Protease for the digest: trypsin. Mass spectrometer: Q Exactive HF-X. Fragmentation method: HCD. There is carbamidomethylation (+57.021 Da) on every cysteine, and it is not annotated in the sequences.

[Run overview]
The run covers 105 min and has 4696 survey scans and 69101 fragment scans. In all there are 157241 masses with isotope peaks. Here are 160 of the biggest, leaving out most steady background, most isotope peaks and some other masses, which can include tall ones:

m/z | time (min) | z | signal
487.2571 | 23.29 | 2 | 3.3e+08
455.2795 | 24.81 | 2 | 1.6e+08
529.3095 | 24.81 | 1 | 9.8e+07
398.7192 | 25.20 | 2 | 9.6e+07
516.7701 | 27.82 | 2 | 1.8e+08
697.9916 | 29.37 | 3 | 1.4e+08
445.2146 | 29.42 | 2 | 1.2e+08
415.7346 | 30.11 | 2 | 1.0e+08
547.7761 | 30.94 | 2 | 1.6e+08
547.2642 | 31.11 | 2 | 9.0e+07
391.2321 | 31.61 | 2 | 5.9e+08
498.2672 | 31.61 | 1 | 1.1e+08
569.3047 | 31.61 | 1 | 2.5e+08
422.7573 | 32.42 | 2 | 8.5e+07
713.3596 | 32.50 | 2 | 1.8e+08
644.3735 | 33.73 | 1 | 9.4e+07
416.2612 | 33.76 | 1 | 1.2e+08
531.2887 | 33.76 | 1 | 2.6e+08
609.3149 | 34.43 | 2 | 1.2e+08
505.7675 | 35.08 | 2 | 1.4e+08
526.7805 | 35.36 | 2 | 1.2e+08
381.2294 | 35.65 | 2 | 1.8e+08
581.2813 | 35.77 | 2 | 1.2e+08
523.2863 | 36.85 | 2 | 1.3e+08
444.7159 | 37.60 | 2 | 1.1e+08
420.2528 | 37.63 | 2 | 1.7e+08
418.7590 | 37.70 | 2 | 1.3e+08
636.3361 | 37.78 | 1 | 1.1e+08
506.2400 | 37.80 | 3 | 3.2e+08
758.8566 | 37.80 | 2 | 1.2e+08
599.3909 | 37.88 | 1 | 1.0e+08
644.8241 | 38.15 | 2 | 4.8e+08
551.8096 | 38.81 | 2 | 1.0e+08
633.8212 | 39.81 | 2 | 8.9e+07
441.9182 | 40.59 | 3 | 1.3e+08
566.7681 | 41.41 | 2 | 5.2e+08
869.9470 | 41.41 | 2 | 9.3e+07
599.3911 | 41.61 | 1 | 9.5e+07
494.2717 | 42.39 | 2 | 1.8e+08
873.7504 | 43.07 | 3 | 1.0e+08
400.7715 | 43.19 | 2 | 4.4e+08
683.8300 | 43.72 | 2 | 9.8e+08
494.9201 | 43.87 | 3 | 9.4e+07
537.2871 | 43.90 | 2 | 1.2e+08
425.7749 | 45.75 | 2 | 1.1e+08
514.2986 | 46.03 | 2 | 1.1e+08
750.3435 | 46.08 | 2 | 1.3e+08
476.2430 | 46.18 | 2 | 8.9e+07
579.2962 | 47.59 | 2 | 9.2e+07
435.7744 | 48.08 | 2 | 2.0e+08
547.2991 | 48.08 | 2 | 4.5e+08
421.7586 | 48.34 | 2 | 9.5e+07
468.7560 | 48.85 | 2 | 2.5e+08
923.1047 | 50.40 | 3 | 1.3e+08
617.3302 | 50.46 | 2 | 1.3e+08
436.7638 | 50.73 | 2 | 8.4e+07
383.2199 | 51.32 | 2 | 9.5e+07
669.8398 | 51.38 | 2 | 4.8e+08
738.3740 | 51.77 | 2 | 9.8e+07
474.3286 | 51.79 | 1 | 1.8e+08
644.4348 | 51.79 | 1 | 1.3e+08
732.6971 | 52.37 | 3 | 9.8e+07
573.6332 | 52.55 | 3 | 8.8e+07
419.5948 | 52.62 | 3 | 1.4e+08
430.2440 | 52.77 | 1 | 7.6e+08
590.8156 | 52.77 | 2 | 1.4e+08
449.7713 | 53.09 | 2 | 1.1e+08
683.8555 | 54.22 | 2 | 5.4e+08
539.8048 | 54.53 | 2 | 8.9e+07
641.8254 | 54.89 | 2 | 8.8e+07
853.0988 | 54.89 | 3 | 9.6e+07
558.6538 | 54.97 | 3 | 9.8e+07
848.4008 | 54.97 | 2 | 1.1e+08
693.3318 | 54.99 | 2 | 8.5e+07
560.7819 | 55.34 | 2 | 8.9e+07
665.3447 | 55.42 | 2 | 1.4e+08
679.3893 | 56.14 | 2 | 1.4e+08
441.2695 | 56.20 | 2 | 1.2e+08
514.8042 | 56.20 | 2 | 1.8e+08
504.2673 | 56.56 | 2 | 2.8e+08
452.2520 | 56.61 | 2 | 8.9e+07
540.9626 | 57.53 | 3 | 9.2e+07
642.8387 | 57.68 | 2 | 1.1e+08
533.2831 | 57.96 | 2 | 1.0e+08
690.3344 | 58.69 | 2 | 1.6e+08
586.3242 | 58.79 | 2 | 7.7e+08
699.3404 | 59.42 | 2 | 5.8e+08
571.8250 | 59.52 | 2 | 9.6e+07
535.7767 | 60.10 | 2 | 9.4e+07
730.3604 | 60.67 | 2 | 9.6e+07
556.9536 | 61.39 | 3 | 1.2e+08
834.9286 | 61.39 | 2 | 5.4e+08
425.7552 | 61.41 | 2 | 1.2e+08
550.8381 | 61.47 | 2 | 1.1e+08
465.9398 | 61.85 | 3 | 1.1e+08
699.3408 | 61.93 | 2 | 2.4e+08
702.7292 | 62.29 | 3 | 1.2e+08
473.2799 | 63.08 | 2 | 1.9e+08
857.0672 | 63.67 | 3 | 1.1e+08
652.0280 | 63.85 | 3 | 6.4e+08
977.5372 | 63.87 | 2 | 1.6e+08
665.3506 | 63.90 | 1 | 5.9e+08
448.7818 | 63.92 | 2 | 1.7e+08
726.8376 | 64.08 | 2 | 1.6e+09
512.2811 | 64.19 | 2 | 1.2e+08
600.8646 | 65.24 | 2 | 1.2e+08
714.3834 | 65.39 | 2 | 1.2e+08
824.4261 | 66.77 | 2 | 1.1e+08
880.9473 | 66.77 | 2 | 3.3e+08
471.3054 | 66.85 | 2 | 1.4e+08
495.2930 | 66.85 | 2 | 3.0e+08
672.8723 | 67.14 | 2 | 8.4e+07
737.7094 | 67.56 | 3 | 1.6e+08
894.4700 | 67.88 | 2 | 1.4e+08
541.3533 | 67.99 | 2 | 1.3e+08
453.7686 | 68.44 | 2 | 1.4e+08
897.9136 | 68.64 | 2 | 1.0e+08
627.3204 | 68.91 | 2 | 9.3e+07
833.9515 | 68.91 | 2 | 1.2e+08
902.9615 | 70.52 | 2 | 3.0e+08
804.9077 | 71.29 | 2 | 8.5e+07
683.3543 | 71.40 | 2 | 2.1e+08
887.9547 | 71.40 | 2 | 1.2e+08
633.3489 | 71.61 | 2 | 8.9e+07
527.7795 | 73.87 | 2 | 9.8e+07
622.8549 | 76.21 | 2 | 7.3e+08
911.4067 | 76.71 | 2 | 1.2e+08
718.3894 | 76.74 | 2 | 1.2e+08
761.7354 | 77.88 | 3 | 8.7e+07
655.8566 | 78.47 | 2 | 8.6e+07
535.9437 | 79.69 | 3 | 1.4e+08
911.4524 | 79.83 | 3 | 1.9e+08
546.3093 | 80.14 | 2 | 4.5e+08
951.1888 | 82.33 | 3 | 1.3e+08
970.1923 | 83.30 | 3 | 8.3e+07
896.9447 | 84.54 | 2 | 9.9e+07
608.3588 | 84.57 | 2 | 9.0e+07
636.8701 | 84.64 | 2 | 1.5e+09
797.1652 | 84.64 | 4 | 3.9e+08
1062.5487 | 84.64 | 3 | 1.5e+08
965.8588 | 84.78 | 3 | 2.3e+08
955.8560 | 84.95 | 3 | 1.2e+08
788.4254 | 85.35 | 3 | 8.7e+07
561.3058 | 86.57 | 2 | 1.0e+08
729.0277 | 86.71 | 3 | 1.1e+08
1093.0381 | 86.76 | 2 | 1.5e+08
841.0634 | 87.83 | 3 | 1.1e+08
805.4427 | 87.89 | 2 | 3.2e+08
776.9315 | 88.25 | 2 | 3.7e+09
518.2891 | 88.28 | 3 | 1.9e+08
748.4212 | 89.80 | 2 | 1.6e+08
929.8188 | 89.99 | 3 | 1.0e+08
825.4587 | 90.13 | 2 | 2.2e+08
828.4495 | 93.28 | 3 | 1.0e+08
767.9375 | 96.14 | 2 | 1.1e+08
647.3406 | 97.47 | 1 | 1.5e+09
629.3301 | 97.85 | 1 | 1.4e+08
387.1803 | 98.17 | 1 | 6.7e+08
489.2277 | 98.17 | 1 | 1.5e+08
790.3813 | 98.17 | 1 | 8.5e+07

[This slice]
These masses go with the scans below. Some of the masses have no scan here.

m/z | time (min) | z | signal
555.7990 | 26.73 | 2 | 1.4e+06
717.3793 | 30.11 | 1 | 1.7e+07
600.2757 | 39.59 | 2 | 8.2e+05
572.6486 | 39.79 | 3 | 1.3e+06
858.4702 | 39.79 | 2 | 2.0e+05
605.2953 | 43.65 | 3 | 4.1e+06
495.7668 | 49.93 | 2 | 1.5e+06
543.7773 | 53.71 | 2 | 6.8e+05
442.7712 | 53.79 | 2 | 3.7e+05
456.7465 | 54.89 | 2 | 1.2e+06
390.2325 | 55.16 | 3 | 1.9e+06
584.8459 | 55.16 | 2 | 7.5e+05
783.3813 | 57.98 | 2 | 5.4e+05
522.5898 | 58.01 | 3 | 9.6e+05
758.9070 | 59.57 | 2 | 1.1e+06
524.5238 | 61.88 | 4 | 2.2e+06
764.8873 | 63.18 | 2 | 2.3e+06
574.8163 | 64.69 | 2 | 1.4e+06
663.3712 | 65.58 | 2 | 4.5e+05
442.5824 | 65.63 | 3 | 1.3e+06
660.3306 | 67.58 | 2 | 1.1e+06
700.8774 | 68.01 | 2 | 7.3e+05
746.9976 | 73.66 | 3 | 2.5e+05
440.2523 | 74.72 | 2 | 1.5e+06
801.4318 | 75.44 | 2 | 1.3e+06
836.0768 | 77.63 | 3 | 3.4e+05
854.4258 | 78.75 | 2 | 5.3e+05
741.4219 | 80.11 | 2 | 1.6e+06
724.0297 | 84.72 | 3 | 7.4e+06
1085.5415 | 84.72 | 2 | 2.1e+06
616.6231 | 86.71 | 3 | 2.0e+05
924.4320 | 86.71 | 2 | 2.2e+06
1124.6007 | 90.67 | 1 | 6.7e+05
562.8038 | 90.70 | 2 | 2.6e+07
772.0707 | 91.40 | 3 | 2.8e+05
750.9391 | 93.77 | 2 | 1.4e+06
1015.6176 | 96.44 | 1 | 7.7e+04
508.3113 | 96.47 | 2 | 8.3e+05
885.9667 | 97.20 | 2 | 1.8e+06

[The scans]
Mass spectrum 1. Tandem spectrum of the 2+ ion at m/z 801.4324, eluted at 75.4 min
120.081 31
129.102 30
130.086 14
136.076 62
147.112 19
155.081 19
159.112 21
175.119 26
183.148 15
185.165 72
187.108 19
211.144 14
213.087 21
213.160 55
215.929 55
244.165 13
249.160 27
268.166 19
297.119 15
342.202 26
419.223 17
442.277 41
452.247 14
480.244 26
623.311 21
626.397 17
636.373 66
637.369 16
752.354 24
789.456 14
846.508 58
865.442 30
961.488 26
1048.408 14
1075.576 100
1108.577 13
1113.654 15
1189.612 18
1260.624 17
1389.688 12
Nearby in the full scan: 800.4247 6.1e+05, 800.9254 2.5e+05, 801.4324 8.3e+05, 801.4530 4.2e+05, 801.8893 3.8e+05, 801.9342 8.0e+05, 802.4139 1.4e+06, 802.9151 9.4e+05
Labelled peaks: 147.112 y1 +K | 623.311 y6 | 752.354 y7 +E | 865.442 y8 +L | 1075.576 y10 +PL | 1189.612 y11 +N | 1389.688 y13 +EA | 213.160 b2 +IV | 342.202 b3 +E | 129.102 y1-H2O | 130.086 y1-NH3 | 961.488 y9-NH3 | 185.165 a2 | 120.081 imm(F)
Peptide: IVEANPLLESFGNAK (confidence 99%)

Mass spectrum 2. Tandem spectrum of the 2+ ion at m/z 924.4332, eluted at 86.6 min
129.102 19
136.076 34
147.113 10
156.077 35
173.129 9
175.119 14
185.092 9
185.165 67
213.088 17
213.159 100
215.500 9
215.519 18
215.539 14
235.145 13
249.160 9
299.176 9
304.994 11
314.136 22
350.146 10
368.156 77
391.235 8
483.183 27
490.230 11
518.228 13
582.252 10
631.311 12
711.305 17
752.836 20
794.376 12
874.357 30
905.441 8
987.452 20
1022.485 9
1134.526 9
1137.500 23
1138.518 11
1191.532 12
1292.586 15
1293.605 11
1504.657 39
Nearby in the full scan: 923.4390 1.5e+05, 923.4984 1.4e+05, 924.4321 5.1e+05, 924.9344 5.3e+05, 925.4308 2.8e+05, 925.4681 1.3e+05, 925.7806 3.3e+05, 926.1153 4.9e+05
Labelled peaks: 156.077 y1 +H | 368.156 y3 +PD | 483.183 y4 +D | 582.252 y5 +V | 874.357 y7 +YE | 987.452 y8 +L | 1191.532 y10 +GF | 1292.586 y11 +T | 1504.657 y13 +PN[Deamidated] | 752.836 y13++ | 213.159 b2 +VL | 350.146 y3-H2O | 185.165 a2 | 185.092 internal PN[Deamidated]-CO | 213.088 internal PN[Deamidated] | 314.136 internal PN[Deamidated]T | 518.228 internal PN[Deamidated]TGF | 631.311 internal PN[Deamidated]TGFL | 136.076 imm(Y)
Peptide: VLMPN[Deamidated]TGFLYEVDPDH (confidence 98%)

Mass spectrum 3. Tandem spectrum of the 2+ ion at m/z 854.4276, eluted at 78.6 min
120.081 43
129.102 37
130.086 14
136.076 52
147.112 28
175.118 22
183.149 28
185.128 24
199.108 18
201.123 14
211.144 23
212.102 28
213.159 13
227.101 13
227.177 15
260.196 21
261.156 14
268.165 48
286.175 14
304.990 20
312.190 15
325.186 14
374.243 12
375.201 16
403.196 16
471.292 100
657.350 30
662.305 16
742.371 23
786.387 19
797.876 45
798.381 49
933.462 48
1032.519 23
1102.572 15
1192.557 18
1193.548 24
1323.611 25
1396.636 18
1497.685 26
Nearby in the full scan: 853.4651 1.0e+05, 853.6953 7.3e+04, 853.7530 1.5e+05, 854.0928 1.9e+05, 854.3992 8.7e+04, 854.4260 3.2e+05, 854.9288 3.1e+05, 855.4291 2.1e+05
Labelled peaks: 147.112 y1 +K | 260.196 y2 +L | 374.243 y3 +N | 471.292 y4 +P | 657.350 y6 +GE | 786.387 y7 +E | 933.462 y8 +F | 1032.519 y9 +V | 1192.557 y10 +C | 1396.636 y12 +GF | 1497.685 y13 +T | 797.876 y14++ +P | 211.144 b2 +LP | 312.190 b3 +T | 129.102 y1-H2O | 130.086 y1-NH3 | 183.149 a2 | 199.108 internal PT | 212.102 internal PN | 227.101 internal EP | 325.186 internal PNL | 403.196 internal PTGF | 120.081 imm(F) | 798.381 y14++ iso1
Peptide: LPTGFCVFEGEPNLK (confidence 99%)

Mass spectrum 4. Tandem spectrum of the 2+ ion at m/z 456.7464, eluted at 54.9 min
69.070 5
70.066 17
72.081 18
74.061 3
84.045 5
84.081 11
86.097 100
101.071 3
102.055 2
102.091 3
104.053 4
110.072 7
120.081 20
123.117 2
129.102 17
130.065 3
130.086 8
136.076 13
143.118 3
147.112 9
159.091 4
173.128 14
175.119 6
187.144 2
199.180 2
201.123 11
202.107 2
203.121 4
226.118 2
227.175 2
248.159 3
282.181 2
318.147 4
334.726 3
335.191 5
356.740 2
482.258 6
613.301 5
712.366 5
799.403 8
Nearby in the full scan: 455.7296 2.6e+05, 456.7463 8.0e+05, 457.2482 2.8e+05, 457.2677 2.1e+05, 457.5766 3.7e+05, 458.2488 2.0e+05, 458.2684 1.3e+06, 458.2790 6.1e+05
Labelled peaks: 147.112 y1 +K | 248.159 y2 +T | 335.191 y3 +S | 482.258 y4 +F | 613.301 y5 +M | 712.366 y6 +V | 799.403 y7 +S | 201.123 b2 +IS | 129.102 y1-H2O | 130.086 y1-NH3 | 282.181 b3-H2O | 173.128 a2 | 318.147 internal SVM | 72.081 imm(V) | 74.061 imm(T) | 84.081 imm(K-NH3) | 86.097 imm(L/I) | 104.053 imm(M) | 120.081 imm(F)
Peptide: ISVMFSTK (confidence 99%)

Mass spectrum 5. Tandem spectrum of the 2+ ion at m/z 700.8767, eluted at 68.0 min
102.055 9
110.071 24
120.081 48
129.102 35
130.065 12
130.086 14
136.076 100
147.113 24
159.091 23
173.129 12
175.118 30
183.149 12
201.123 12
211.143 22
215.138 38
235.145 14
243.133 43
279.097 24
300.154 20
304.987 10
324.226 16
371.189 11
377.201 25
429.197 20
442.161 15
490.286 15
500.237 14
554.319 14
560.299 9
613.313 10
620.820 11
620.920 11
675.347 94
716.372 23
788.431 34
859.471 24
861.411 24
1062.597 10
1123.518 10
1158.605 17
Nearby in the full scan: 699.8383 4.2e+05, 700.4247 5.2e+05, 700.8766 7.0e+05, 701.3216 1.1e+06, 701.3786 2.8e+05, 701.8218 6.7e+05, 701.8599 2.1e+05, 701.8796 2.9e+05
Labelled peaks: 147.113 y1 +K | 675.347 y6 | 788.431 y7 +I | 859.471 y8 +A | 1158.605 y11 +ADL | 243.133 b2 +IE | 429.197 b4 +AD | 613.313 b6 +LA | 129.102 y1-H2O | 130.086 y1-NH3 | 215.138 a2 | 300.154 internal ADL | 371.189 internal ADLA | 102.055 imm(E)
Peptide: IEADLAIPCTGLK (confidence 99%)

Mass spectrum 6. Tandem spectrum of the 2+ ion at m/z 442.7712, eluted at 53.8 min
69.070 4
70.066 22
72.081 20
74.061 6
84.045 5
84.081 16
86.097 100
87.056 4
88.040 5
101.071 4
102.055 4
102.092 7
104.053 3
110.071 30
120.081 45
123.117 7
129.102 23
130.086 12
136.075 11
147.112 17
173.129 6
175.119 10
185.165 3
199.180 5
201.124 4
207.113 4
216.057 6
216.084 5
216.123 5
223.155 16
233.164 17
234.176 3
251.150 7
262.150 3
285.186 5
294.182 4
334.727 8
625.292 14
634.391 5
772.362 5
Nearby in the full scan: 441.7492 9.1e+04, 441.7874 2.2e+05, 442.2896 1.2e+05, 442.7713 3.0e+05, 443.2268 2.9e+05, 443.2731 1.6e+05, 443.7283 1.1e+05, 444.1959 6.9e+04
Labelled peaks: 147.112 y1 +K | 294.182 y2 +F | 634.391 y5 +LLN | 251.150 b2 +HI | 129.102 y1-H2O | 130.086 y1-NH3 | 223.155 a2 | 84.081 imm(K-NH3) | 86.097 imm(L/I) | 87.056 imm(N) | 110.071 imm(H) | 120.081 imm(F)
Peptide: HILLNFK (confidence 30%)

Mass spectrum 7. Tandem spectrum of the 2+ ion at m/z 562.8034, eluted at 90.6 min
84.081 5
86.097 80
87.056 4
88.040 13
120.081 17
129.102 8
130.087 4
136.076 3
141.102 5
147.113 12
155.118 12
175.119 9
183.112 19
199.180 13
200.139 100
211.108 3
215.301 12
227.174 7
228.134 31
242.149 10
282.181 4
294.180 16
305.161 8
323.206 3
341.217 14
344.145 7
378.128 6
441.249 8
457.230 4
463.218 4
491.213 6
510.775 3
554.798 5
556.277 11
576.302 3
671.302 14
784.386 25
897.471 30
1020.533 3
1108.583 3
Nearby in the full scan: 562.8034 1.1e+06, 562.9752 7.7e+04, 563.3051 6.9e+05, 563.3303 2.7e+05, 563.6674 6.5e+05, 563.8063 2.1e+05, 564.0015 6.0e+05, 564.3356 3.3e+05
Labelled peaks: 147.113 y1 +K | 294.180 y2 +F | 441.249 y3 +F | 556.277 y4 +D | 671.302 y5 +D | 784.386 y6 +L | 897.471 y7 +L | 228.134 b2 +NL | 341.217 b3 +L | 129.102 y1-H2O | 130.087 y1-NH3 | 211.108 b2-NH3 | 323.206 b3-H2O | 87.056 a1 | 200.139 a2 | 199.180 internal LL-CO | 227.174 internal LL | 344.145 internal LDD | 378.128 internal DDF | 457.230 internal LLDD | 491.213 internal LDDF | 84.081 imm(K-NH3) | 86.097 imm(L/I) | 88.040 imm(D) | 120.081 imm(F)
Peptide: NLLLDDFFK (confidence 99%)

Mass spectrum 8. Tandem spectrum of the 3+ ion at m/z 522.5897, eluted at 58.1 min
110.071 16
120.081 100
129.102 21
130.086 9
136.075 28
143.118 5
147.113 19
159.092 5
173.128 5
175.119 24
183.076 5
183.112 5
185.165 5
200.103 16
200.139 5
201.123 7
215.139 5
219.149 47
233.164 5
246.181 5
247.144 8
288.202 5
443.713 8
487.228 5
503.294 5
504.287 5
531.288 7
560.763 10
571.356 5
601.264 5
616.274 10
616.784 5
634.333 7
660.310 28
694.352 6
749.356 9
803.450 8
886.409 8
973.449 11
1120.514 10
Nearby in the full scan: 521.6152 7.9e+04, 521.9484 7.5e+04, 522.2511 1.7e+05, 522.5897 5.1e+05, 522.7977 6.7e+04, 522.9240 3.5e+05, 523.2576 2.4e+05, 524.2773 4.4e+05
Labelled peaks: 175.119 y1 +R | 288.202 y2 +L | 503.294 y4 +SQ | 634.333 y5 +M | 749.356 y6 +D | 443.713 y7++ +H | 973.449 y8 +S | 487.228 y8++ | 1120.514 y9 +F | 560.763 y9++ | 660.310 y11++ +AQ | 247.144 b2 +FV | 616.274 y10-NH3++ | 219.149 a2 | 200.103 internal AQ | 110.071 imm(H) | 120.081 imm(F)
Peptide: FVAQFSHDMSQLR (confidence 99%)

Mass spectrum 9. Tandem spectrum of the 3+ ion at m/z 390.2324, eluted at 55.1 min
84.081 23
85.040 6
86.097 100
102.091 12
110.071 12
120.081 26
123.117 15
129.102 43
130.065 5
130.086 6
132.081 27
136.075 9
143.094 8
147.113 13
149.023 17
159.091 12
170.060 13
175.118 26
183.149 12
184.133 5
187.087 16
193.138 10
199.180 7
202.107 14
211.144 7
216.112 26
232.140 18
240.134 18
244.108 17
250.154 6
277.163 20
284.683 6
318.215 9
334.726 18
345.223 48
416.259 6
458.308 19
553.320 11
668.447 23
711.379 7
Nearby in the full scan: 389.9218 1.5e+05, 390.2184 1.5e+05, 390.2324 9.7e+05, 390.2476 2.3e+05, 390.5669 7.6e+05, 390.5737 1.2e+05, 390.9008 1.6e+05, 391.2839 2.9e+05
Labelled peaks: 175.118 y1 +R | 232.140 y2 +G | 345.223 y3 +I | 458.308 y4 +I | 668.447 y6 +PI | 334.726 y6++ | 244.108 b2 +GW | 711.379 b6 | 216.112 a2 | 183.149 internal PI-CO | 211.144 internal PI | 84.081 imm(K-NH3) | 86.097 imm(L/I) | 159.091 imm(W)
Peptide: GWEKPIIIGR (confidence 99%)

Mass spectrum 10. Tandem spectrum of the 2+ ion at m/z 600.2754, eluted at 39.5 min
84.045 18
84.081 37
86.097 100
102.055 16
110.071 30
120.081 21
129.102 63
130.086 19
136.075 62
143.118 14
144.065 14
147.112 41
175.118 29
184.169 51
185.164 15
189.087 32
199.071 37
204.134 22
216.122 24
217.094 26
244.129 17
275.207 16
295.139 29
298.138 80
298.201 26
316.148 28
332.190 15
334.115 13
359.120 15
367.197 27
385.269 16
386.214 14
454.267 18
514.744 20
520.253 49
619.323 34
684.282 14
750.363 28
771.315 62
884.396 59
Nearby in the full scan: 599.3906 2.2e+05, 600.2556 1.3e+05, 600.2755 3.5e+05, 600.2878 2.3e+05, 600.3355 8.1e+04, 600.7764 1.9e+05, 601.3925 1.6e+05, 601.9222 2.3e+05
Labelled peaks: 147.112 y1 +K | 204.134 y2 +G | 367.197 y3 +Y | 684.282 y6 +SDD | 771.315 y7 +S | 884.396 y8 +L | 316.148 b3 +DTV | 129.102 y1-H2O | 130.086 y1-NH3 | 199.071 b2-H2O | 298.138 b3-H2O | 189.087 a2 | 84.081 imm(K-NH3) | 86.097 imm(L/I) | 136.075 imm(Y)
Peptide: DTVLSSDDYGK (confidence 99%)

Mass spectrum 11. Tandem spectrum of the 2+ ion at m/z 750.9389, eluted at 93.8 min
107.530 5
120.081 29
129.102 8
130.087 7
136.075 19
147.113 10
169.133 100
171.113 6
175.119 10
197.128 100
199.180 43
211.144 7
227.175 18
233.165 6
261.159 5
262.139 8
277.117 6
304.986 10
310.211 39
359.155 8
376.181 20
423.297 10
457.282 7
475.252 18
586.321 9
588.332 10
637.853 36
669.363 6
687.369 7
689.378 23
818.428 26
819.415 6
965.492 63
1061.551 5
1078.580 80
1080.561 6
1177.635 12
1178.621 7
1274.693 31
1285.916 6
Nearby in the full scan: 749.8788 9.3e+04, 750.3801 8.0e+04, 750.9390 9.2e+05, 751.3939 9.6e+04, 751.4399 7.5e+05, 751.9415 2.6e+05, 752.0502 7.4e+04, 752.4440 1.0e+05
Labelled peaks: 147.113 y1 +K | 262.139 y2 +D | 376.181 y3 +N | 475.252 y4 +V | 588.332 y5 +L | 689.378 y6 +T | 818.428 y7 +E | 965.492 y8 +F | 1078.580 y9 +L | 1177.635 y10 +V | 1274.693 y11 +P | 637.853 y11++ | 227.175 b2 +LL | 423.297 b4 +PV | 129.102 y1-H2O | 130.087 y1-NH3 | 359.155 y3-NH3 | 1061.551 y9-NH3 | 199.180 a2 | 169.133 internal PV-CO | 197.128 internal PV | 211.144 internal LP | 233.165 internal LF-CO | 261.159 internal LF | 277.117 internal FE | 310.211 internal LPV | 457.282 internal PVLF | 586.321 internal PVLFE | 687.369 internal PVLFET | 120.081 imm(F)
Peptide: LLPVLFETLVNDK (confidence 99%)

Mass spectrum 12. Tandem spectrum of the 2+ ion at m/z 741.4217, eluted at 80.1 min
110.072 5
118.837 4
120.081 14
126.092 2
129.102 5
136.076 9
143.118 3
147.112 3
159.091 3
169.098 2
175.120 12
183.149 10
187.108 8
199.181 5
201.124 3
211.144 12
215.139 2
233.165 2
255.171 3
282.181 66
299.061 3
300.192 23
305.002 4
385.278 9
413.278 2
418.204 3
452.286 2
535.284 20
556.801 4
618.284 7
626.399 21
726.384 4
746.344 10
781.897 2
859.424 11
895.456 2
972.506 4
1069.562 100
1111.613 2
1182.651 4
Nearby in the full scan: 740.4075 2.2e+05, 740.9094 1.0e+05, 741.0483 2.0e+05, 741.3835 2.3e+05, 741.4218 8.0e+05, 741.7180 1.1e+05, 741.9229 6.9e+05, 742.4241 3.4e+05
Labelled peaks: 175.120 y1 +R | 418.204 y3 +QD | 618.284 y5 +AE | 746.344 y6 +Q | 859.424 y7 +I | 972.506 y8 +L | 1069.562 y9 +P | 535.284 y9++ | 1182.651 y10 +I | 187.108 b2 +VS | 300.192 b3 +L | 413.278 b4 +I | 169.098 b2-H2O | 282.181 b3-H2O | 385.278 a4 | 183.149 internal IP-CO | 201.124 internal SL | 211.144 internal IP | 452.286 internal PLIQ
Peptide: VSLIPLIQAEQDR (confidence 99%)

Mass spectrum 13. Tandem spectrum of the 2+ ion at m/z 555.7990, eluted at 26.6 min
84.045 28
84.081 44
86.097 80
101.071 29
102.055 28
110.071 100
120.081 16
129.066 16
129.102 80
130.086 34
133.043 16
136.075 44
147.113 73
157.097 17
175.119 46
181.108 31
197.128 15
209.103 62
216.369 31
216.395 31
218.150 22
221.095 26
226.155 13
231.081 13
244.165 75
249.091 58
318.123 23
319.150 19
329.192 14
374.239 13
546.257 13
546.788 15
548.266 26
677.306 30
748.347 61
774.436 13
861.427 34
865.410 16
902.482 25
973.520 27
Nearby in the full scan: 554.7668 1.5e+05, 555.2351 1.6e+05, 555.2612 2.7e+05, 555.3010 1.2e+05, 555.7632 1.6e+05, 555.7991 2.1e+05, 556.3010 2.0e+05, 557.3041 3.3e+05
Labelled peaks: 147.113 y1 +K | 374.239 y4 +AGV | 774.436 y8 | 902.482 y9 +Q | 973.520 y10 +A | 209.103 b2 +HA | 865.410 b9 | 129.102 y1-H2O | 130.086 y1-NH3 | 319.150 b3-H2O | 181.108 a2 | 546.788 parent-H2O++ | 84.045 imm(E-H2O) | 84.081 imm(K-NH3) | 86.097 imm(L/I) | 101.071 imm(Q) | 102.055 imm(E) | 110.071 imm(H)
Peptide: HAQSLAEAGVK (confidence 99%)

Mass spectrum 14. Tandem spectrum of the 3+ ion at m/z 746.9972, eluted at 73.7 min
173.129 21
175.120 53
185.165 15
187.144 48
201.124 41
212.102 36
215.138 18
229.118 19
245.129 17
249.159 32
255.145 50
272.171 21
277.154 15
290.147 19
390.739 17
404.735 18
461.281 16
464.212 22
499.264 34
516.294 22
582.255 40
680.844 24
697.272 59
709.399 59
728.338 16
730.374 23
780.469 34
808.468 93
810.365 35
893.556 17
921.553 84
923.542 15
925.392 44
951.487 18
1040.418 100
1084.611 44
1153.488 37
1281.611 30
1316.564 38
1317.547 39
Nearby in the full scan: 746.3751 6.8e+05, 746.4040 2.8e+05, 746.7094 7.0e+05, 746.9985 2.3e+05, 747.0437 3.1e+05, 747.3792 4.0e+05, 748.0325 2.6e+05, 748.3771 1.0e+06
Labelled peaks: nothing assigned
Peptide: no confident match

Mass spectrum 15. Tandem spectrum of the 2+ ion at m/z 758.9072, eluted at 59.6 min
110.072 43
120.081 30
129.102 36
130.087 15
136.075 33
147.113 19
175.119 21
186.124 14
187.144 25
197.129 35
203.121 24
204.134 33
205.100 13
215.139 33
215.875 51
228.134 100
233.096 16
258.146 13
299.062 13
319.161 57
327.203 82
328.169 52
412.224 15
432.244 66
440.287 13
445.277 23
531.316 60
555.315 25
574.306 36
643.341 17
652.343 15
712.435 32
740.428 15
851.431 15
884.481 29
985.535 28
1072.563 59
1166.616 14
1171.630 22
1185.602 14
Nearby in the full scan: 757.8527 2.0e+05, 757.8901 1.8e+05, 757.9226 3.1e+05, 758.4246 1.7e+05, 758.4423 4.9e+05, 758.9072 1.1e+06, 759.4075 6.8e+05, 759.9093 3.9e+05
Labelled peaks: 147.113 y1 +K | 445.277 y4 +GIQ | 712.435 y7 +GPI | 884.481 y9 +GD | 985.535 y10 +T | 1072.563 y11 +S | 1171.630 y12 +V | 215.139 b2 +IT | 129.102 y1-H2O | 130.087 y1-NH3 | 258.146 y2-NH3 | 197.129 b2-H2O | 328.169 b3-H2O | 187.144 a2
Peptide: ITMVSTGDGPIGIQK (confidence 99%)

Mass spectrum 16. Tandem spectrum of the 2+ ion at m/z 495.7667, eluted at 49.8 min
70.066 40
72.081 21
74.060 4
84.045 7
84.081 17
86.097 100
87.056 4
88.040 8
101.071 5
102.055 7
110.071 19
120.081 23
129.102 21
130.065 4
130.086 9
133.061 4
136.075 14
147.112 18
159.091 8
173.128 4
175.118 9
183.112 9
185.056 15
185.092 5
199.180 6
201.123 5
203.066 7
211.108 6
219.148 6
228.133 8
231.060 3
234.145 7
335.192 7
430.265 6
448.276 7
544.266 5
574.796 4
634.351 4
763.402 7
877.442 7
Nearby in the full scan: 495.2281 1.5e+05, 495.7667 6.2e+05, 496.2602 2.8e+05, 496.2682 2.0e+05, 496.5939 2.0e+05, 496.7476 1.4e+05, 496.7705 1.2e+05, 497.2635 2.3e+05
Labelled peaks: 147.112 y1 +K | 234.145 y2 +S | 335.192 y3 +T | 448.276 y4 +L | 634.351 y5 +W | 763.402 y6 +E | 877.442 y7 +N | 228.133 b2 +LN | 129.102 y1-H2O | 130.086 y1-NH3 | 430.265 y4-H2O | 211.108 b2-NH3 | 74.060 imm(T) | 84.045 imm(E-H2O) | 84.081 imm(K-NH3) | 86.097 imm(L/I) | 87.056 imm(N) | 102.055 imm(E) | 159.091 imm(W)
Peptide: LNEWLTSK (confidence 99%)

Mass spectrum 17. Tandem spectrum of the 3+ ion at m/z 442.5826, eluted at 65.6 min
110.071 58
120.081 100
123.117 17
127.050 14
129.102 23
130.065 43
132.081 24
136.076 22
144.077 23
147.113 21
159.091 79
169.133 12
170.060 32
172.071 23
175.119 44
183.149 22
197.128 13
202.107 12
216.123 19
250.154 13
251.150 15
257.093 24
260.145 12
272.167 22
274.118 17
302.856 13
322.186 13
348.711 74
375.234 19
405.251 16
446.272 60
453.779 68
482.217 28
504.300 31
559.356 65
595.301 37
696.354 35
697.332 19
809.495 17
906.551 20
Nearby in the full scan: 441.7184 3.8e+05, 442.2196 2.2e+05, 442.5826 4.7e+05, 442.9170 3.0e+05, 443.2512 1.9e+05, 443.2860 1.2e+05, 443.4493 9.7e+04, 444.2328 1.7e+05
Labelled peaks: 175.119 y1 +R | 375.234 y3 +SL | 446.272 y4 +A | 559.356 y5 +I | 348.711 y6++ +H | 809.495 y7 +L | 405.251 y7++ | 906.551 y8 +P | 453.779 y8++ | 504.300 y9++ +T | 172.071 b2 +NG | 144.077 a2 | 251.150 internal LH | 322.186 internal HIA | 110.071 imm(H) | 120.081 imm(F)
Peptide: NGFTPLHIASLR (confidence 99%)

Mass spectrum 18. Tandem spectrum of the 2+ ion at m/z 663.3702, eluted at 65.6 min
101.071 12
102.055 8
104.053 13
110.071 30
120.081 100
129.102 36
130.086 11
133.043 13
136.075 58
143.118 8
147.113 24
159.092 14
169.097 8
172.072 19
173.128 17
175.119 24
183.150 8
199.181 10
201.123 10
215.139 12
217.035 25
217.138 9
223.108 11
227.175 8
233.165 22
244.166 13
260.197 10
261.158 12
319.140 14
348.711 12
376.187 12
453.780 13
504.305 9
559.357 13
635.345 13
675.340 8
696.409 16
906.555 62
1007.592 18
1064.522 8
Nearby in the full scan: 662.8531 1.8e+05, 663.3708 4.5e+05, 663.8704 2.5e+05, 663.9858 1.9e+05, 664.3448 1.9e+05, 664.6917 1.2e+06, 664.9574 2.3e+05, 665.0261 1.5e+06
Same neutral mass as scan 17, at another charge and at about the same time. Shared peaks include that scan's b2, y1, y5, y6++, y8, y8++ and y9++.
Labelled peaks: 175.119 y1 +R | 559.357 y5 | 696.409 y6 +H | 348.711 y6++ | 906.555 y8 +PL | 453.780 y8++ | 1007.592 y9 +T | 504.305 y9++ | 172.072 b2 +NG | 319.140 b3 +F | 173.128 internal SL-CO | 201.123 internal SL | 110.071 imm(H) | 120.081 imm(F)
Peptide: NGFTPLHIASLR (confidence 99%)

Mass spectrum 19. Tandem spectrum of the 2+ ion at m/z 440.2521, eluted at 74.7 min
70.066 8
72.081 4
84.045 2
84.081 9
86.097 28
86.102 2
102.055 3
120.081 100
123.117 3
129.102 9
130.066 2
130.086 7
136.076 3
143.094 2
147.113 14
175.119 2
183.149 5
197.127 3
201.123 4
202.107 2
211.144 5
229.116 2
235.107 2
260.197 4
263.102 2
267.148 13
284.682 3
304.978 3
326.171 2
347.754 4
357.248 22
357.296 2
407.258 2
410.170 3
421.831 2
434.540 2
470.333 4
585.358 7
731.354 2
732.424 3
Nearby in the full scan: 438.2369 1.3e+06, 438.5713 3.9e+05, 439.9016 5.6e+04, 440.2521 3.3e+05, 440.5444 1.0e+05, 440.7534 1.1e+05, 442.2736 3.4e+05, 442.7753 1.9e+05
Labelled peaks: 147.113 y1 +K | 260.197 y2 +I | 357.248 y3 +P | 470.333 y4 +I | 585.358 y5 +D | 732.424 y6 +F | 410.170 b3 +FFD | 129.102 y1-H2O | 130.086 y1-NH3 | 267.148 a2 | 183.149 internal IP-CO | 201.123 internal DI-CO | 211.144 internal IP | 229.116 internal DI | 235.107 internal FD-CO | 263.102 internal FD | 326.171 internal DIP | 70.066 imm(P) | 84.081 imm(K-NH3) | 86.097 imm(L/I) | 120.081 imm(F)
Peptide: FFDIPIK (confidence 99%)

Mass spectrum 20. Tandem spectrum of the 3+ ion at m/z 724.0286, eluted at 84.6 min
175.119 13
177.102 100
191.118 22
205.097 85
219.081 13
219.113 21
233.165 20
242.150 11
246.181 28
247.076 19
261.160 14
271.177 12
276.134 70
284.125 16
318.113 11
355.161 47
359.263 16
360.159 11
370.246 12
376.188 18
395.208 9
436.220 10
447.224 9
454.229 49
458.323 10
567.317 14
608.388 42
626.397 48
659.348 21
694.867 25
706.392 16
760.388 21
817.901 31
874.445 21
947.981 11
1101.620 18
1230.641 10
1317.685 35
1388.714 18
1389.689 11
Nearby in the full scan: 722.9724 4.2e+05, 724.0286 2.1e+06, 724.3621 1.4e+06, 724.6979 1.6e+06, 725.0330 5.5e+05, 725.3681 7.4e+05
Labelled peaks: 246.181 y2 +VK | 359.263 y3 +I | 1101.620 y10 | 1230.641 y11 +E | 1317.685 y12 +S | 659.348 y12++ | 1388.714 y13 +A | 694.867 y13++ | 760.388 y14++ +M | 817.901 y15++ +D | 874.445 y16++ +L | 947.981 y17++ +F | 205.097 b2 +GF | 276.134 b3 +A | 177.102 a2 | 191.118 internal FA-CO | 219.081 internal DM-CO | 219.113 internal FA | 233.165 internal FL-CO | 247.076 internal DM | 261.160 internal FL | 318.113 internal DMA | 360.159 internal LDM | 376.188 internal FLD | 447.224 internal AFLD
Peptide: GFAFLDMASEDDADKVVIVK (confidence 99%)

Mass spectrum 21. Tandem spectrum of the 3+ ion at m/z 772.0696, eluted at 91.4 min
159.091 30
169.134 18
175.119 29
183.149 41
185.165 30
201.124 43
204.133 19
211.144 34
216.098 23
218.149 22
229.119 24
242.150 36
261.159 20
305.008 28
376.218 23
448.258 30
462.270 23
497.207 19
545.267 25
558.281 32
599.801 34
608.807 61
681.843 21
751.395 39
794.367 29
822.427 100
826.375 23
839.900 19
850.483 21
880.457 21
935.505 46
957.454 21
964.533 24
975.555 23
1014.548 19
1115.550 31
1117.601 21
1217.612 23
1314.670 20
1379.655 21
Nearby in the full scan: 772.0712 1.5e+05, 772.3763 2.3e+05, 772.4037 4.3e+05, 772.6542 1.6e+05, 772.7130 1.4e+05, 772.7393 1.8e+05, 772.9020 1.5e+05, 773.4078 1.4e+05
Labelled peaks: 218.149 y2 +AK | 376.218 y4 +SA | 751.395 y7 +DLF | 822.427 y8 +A | 935.505 y9 +I | 1314.670 y12 +DTY | 1115.550 b9 | 558.281 b9++ | 608.807 b10++ +T | 1379.655 b11 +Y | 839.900 b14++ +IAD | 201.124 y2-NH3 | 599.801 b10-H2O++ | 261.159 internal LF
Peptide: YSHFRPVLDTYIADLFSAAK (confidence 90%)

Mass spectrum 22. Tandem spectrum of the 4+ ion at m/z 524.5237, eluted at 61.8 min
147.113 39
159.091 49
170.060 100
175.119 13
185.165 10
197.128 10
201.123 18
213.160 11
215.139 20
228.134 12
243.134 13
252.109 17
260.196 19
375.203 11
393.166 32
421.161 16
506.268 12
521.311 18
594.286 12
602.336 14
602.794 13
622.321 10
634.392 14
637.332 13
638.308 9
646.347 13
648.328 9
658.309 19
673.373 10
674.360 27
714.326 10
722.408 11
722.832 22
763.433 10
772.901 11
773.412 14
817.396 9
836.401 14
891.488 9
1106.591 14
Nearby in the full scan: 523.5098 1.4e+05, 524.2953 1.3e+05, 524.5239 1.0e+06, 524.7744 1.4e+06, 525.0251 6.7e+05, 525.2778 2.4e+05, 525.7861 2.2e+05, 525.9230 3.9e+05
Labelled peaks: 147.113 y1 +K | 260.196 y2 +I | 521.311 y4 +NF | 634.392 y5 +L | 763.433 y6 +E | 891.488 y7 +Q | 1106.591 y9 +SQ | 622.321 y10++ +H | 772.901 y13++ +TSI | 602.794 b11++ | 594.286 b11-NH3++ | 658.309 b12-NH3++ | 722.832 b13-NH3++ | 836.401 b15-NH3++ | 252.109 internal GGH | 375.203 internal LNF | 159.091 imm(W)
Peptide: WGGHLTSIHSQQELNFIK (confidence 99%)

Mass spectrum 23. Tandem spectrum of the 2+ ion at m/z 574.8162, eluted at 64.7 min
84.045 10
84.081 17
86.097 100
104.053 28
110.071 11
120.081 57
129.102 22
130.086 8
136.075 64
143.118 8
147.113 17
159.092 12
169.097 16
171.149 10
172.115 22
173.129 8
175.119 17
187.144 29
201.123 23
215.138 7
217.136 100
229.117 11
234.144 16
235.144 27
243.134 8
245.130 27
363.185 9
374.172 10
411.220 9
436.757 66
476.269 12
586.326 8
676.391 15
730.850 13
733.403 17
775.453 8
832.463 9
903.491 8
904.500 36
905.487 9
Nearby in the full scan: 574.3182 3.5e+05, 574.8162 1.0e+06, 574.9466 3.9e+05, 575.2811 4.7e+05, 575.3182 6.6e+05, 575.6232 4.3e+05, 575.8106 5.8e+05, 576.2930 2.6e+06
Labelled peaks: 147.113 y1 +K | 234.144 y2 +S | 363.185 y3 +E | 476.269 y4 +I | 676.391 y6 +SI | 775.453 y7 +V | 904.500 y8 +E | 245.130 b2 +MI | 374.172 b3 +E | 129.102 y1-H2O | 130.086 y1-NH3 | 217.136 a2 | 173.129 internal SI-CO | 201.123 internal SI | 215.138 internal IE-CO | 229.117 internal EV | 243.134 internal IE | 84.045 imm(E-H2O) | 84.081 imm(K-NH3) | 86.097 imm(L/I) | 104.053 imm(M)
Peptide: MIEVSIIESK (confidence 99%)

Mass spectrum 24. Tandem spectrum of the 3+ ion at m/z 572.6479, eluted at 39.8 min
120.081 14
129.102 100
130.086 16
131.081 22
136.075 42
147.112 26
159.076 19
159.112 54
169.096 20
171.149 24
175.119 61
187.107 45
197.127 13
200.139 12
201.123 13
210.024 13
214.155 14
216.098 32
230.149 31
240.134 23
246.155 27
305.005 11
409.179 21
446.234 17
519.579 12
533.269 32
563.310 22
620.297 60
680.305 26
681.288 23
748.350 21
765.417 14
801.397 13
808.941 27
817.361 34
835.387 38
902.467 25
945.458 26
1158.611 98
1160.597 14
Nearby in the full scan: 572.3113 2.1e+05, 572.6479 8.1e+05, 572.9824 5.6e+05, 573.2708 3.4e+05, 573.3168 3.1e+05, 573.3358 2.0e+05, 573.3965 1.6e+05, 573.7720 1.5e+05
Labelled peaks: 175.119 y1 +R | 246.155 y2 +A | 446.234 y4 +AE | 533.269 y5 +S | 620.297 y6 +S | 748.350 y7 +Q | 835.387 y8 +S | 1158.611 y11 +PLL | 765.417 y15++ | 808.941 y16++ +S | 187.107 b2 +VS | 169.096 b2-H2O | 240.134 b3-H2O | 159.112 a2 | 230.149 a3 | 131.081 internal SA-CO | 159.076 internal SA | 201.123 internal LS | 216.098 internal SQ
Peptide: VSAATKPLLSQSSAEAR (confidence 99%)

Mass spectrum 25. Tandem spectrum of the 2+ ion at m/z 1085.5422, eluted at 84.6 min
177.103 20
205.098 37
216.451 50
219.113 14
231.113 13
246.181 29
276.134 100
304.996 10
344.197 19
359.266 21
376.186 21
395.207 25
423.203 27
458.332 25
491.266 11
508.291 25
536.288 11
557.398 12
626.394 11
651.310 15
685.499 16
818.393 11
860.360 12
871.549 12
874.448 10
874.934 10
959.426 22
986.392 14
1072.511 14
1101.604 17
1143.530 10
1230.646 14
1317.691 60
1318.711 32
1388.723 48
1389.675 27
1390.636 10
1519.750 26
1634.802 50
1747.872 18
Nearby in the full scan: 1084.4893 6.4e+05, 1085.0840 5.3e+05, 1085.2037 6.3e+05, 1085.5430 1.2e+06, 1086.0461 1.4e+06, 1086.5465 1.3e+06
The same neutral mass as scan 20, at another charge and at about the same time. The peaks in common include that scan's b3, y2, y3, y10, y11, y12, y13 and y16++.
Labelled peaks: 246.181 y2 +VK | 359.266 y3 +I | 458.332 y4 +V | 557.398 y5 +V | 685.499 y6 +K | 871.549 y8 +AD | 1101.604 y10 +DD | 1230.646 y11 +E | 1317.691 y12 +S | 1388.723 y13 +A | 1519.750 y14 +M | 1634.802 y15 +D | 1747.872 y16 +L | 874.448 y16++ | 205.098 b2 +GF | 276.134 b3 +A | 423.203 b4 +F | 536.288 b5 +L | 651.310 b6 +D | 177.103 a2 | 395.207 a4 | 508.291 a5 | 219.113 internal FA | 376.186 internal FLD
Peptide: GFAFLDMASEDDADKVVIVK (confidence 99%)

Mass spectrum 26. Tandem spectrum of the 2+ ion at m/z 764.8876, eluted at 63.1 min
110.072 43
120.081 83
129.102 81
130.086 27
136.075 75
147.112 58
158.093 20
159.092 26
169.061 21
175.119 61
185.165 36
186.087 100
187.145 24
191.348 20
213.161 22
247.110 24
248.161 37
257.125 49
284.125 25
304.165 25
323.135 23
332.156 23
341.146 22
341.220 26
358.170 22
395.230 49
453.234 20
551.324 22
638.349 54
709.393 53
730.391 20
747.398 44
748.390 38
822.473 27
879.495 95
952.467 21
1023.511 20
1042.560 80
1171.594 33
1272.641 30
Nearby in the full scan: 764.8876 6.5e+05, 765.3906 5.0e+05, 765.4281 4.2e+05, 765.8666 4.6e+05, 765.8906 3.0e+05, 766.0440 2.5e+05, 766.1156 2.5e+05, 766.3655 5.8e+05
Labelled peaks: 147.112 y1 +K | 248.161 y2 +T | 395.230 y3 +F | 551.324 y5 +GV | 638.349 y6 +S | 709.393 y7 +A | 822.473 y8 +L | 879.495 y9 +G | 1042.560 y10 +Y | 1171.594 y11 +E | 1272.641 y12 +T | 186.087 b2 +AN | 257.125 b3 +A | 358.170 b4 +T | 129.102 y1-H2O | 130.086 y1-NH3 | 169.061 b2-NH3 | 341.146 b4-NH3 | 158.093 a2 | 304.165 internal GVF | 120.081 imm(F) | 136.075 imm(Y)
Peptide: ANATEYGLASGVFTK (confidence 99%)

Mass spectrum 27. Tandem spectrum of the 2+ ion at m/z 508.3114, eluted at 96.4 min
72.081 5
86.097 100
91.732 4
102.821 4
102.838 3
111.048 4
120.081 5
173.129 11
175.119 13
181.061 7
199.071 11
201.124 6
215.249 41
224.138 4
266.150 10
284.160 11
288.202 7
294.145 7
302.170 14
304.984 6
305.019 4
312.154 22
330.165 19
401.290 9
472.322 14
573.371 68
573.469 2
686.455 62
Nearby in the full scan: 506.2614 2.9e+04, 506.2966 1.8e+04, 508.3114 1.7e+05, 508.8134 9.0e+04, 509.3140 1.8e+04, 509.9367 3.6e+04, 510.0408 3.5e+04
Labelled peaks: 175.119 y1 +R | 288.202 y2 +L | 401.290 y3 +I | 472.322 y4 +A | 573.371 y5 +T | 686.455 y6 +I | 330.165 b3 +[Acetyl]-SSI | 199.071 b2-H2O | 312.154 b3-H2O | 302.170 a3 | 173.129 internal SI-CO | 201.124 internal SI | 86.097 imm(L/I)
Peptide: [Acetyl]-SSIITAILR (confidence 99%)

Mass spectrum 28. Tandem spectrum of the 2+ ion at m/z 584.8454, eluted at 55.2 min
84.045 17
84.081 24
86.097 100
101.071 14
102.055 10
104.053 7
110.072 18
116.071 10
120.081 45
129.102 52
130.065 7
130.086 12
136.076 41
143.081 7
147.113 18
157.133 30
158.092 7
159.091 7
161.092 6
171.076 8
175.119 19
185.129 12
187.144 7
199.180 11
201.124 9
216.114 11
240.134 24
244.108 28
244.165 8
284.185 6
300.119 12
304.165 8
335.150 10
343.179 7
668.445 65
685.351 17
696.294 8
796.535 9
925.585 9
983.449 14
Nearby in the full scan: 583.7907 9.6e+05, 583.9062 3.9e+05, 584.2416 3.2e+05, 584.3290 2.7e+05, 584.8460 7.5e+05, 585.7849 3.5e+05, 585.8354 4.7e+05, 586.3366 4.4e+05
Same neutral mass as scan 9, in a different charge state and at about the same time. Recurring here: scan 9's b2, y1 and y6.
Labelled peaks: 175.119 y1 +R | 668.445 y6 | 796.535 y7 +K | 925.585 y8 +E | 244.108 b2 +GW | 158.092 y1-NH3 | 216.114 a2 | 84.045 imm(E-H2O) | 84.081 imm(K-NH3) | 86.097 imm(L/I) | 102.055 imm(E) | 159.091 imm(W)
Peptide: GWEKPIIIGR (confidence 90%)

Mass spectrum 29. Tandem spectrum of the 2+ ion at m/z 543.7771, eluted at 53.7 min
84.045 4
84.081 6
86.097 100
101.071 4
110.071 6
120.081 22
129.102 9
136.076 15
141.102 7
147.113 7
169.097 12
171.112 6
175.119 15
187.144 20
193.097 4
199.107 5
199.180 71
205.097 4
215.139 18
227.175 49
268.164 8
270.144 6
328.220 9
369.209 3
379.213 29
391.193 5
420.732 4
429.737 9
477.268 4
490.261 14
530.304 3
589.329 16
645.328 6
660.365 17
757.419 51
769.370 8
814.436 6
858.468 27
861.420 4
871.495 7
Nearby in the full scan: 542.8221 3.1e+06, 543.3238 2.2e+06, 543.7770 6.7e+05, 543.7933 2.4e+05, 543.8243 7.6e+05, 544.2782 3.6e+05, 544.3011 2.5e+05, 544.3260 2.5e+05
Labelled peaks: 147.113 y1 +K | 477.268 y5 | 769.370 y7 +YE | 205.097 b2 +FG | 129.102 y1-H2O | 84.045 imm(E-H2O) | 84.081 imm(K-NH3) | 86.097 imm(L/I) | 120.081 imm(F) | 136.076 imm(Y)
Peptide: FGIYEVGSSK (confidence 60%)
Probably mixed in: LITPAVVSER, 2+, precursor 542.82. Ions: 175.119 y1 | 227.175 b2 | 328.220 b3 | 391.193 y3 | 490.261 y4 | 589.329 y5 | 660.365 y6 | 757.419 y7 | 858.468 y8

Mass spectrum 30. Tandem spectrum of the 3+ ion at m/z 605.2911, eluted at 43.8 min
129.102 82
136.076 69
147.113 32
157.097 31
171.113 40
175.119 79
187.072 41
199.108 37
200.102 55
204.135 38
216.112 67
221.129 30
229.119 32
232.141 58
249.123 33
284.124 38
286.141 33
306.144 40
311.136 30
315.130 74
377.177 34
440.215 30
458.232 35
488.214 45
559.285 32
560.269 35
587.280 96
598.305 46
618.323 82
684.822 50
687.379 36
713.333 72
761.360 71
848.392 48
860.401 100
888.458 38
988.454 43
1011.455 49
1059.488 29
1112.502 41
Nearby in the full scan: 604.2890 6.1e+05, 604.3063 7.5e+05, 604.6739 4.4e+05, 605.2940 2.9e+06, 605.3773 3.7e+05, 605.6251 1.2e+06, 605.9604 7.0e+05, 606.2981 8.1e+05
Labelled peaks: 175.119 y1 +R | 598.305 y5 | 713.333 y6 +D | 860.401 y7 +F | 988.454 y8 +Q | 1059.488 y9 +A | 187.072 b2 +AD | 315.130 b3 +Q | 684.822 y13-H2O++ | 200.102 internal AGA
Peptide: ADQLQAGAAQFDTNAHR (confidence 99%)

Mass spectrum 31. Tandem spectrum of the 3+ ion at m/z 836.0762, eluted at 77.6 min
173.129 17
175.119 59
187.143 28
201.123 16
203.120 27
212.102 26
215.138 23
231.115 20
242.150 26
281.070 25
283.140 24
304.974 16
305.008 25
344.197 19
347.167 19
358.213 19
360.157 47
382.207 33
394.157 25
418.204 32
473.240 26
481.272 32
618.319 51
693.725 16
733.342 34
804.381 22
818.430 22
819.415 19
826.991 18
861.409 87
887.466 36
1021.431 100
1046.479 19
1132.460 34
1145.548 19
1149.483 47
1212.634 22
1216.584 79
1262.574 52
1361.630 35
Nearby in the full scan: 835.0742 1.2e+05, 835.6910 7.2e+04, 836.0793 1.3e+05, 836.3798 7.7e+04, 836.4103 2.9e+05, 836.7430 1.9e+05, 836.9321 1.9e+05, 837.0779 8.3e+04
Labelled peaks: 175.119 y1 +R | 347.167 y3 +GD | 418.204 y4 +A | 618.319 y6 +SL | 733.342 y7 +D | 804.381 y8 +A | 1021.431 y10 +CG | 1149.483 y11 +Q | 1262.574 y12 +L | 1361.630 y13 +V | 231.115 b2 +VM | 360.157 b3 +E | 473.240 b4 +I | 861.409 b7 +YQP | 1046.479 b9 +NA | 1145.548 b10 +V | 1132.460 y11-NH3 | 203.120 a2 | 173.129 internal SL-CO | 201.123 internal SL | 212.102 internal PN | 242.150 internal LQ | 283.140 internal PNA | 382.207 internal PNAV | 481.272 internal PNAVV
Peptide: VMEIYQPNAVVLQCGADSLAGDR (confidence 99%)

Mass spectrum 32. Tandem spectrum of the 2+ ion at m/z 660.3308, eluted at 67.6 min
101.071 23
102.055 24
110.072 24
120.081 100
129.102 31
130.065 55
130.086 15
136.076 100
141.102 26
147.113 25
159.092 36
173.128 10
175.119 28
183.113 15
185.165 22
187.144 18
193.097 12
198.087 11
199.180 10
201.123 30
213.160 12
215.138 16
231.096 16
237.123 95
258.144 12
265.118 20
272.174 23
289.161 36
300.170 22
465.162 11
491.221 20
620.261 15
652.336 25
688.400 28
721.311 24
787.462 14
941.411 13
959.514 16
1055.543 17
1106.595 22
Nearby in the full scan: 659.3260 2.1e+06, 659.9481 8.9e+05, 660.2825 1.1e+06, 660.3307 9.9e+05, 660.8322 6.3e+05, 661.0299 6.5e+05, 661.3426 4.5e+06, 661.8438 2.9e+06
Labelled peaks: 147.113 y1 +K | 1055.543 y9 | 265.118 b2 +TY | 129.102 y1-H2O | 130.086 y1-NH3 | 201.123 y2-NH3 | 237.123 a2 | 120.081 imm(F) | 136.076 imm(Y)
Peptide: TYFDYVVVDAK (confidence 60%)

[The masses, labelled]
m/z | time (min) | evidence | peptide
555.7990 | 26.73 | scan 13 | HAQSLAEAGVK
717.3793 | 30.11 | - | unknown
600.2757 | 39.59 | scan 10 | DTVLSSDDYGK
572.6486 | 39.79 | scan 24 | VSAATKPLLSQSSAEAR
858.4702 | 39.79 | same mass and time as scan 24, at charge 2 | VSAATKPLLSQSSAEAR
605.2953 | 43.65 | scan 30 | ADQLQAGAAQFDTNAHR
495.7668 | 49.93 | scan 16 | LNEWLTSK
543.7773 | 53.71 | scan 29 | FGIYEVGSSK (uncertain)
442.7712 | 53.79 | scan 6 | HILLNFK (only a guess)
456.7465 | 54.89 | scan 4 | ISVMFSTK
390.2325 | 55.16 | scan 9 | GWEKPIIIGR
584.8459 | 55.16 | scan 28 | GWEKPIIIGR
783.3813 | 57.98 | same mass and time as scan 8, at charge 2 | FVAQFSHDMSQLR
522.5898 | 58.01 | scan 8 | FVAQFSHDMSQLR
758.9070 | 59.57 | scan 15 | ITMVSTGDGPIGIQK
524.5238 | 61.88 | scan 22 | WGGHLTSIHSQQELNFIK
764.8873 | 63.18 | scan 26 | ANATEYGLASGVFTK
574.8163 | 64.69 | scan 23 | MIEVSIIESK
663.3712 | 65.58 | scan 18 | NGFTPLHIASLR
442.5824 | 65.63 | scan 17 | NGFTPLHIASLR
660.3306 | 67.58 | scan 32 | TYFDYVVVDAK (uncertain)
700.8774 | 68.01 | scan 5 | IEADLAIPCTGLK
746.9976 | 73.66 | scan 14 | unknown
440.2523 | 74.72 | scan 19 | FFDIPIK
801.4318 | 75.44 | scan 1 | IVEANPLLESFGNAK
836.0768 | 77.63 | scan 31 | VMEIYQPNAVVLQCGADSLAGDR
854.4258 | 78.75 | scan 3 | LPTGFCVFEGEPNLK
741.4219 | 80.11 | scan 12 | VSLIPLIQAEQDR
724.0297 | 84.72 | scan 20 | GFAFLDMASEDDADKVVIVK
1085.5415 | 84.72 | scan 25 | GFAFLDMASEDDADKVVIVK
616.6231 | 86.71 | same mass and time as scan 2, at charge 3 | VLMPN[Deamidated]TGFLYEVDPDH
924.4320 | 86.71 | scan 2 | VLMPN[Deamidated]TGFLYEVDPDH
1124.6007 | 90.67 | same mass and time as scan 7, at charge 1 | NLLLDDFFK
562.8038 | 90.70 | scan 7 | NLLLDDFFK
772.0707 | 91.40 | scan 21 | YSHFRPVLDTYIADLFSAAK
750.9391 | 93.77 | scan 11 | LLPVLFETLVNDK
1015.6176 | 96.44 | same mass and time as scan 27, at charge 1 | [Acetyl]-SSIITAILR
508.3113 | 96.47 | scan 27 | [Acetyl]-SSIITAILR
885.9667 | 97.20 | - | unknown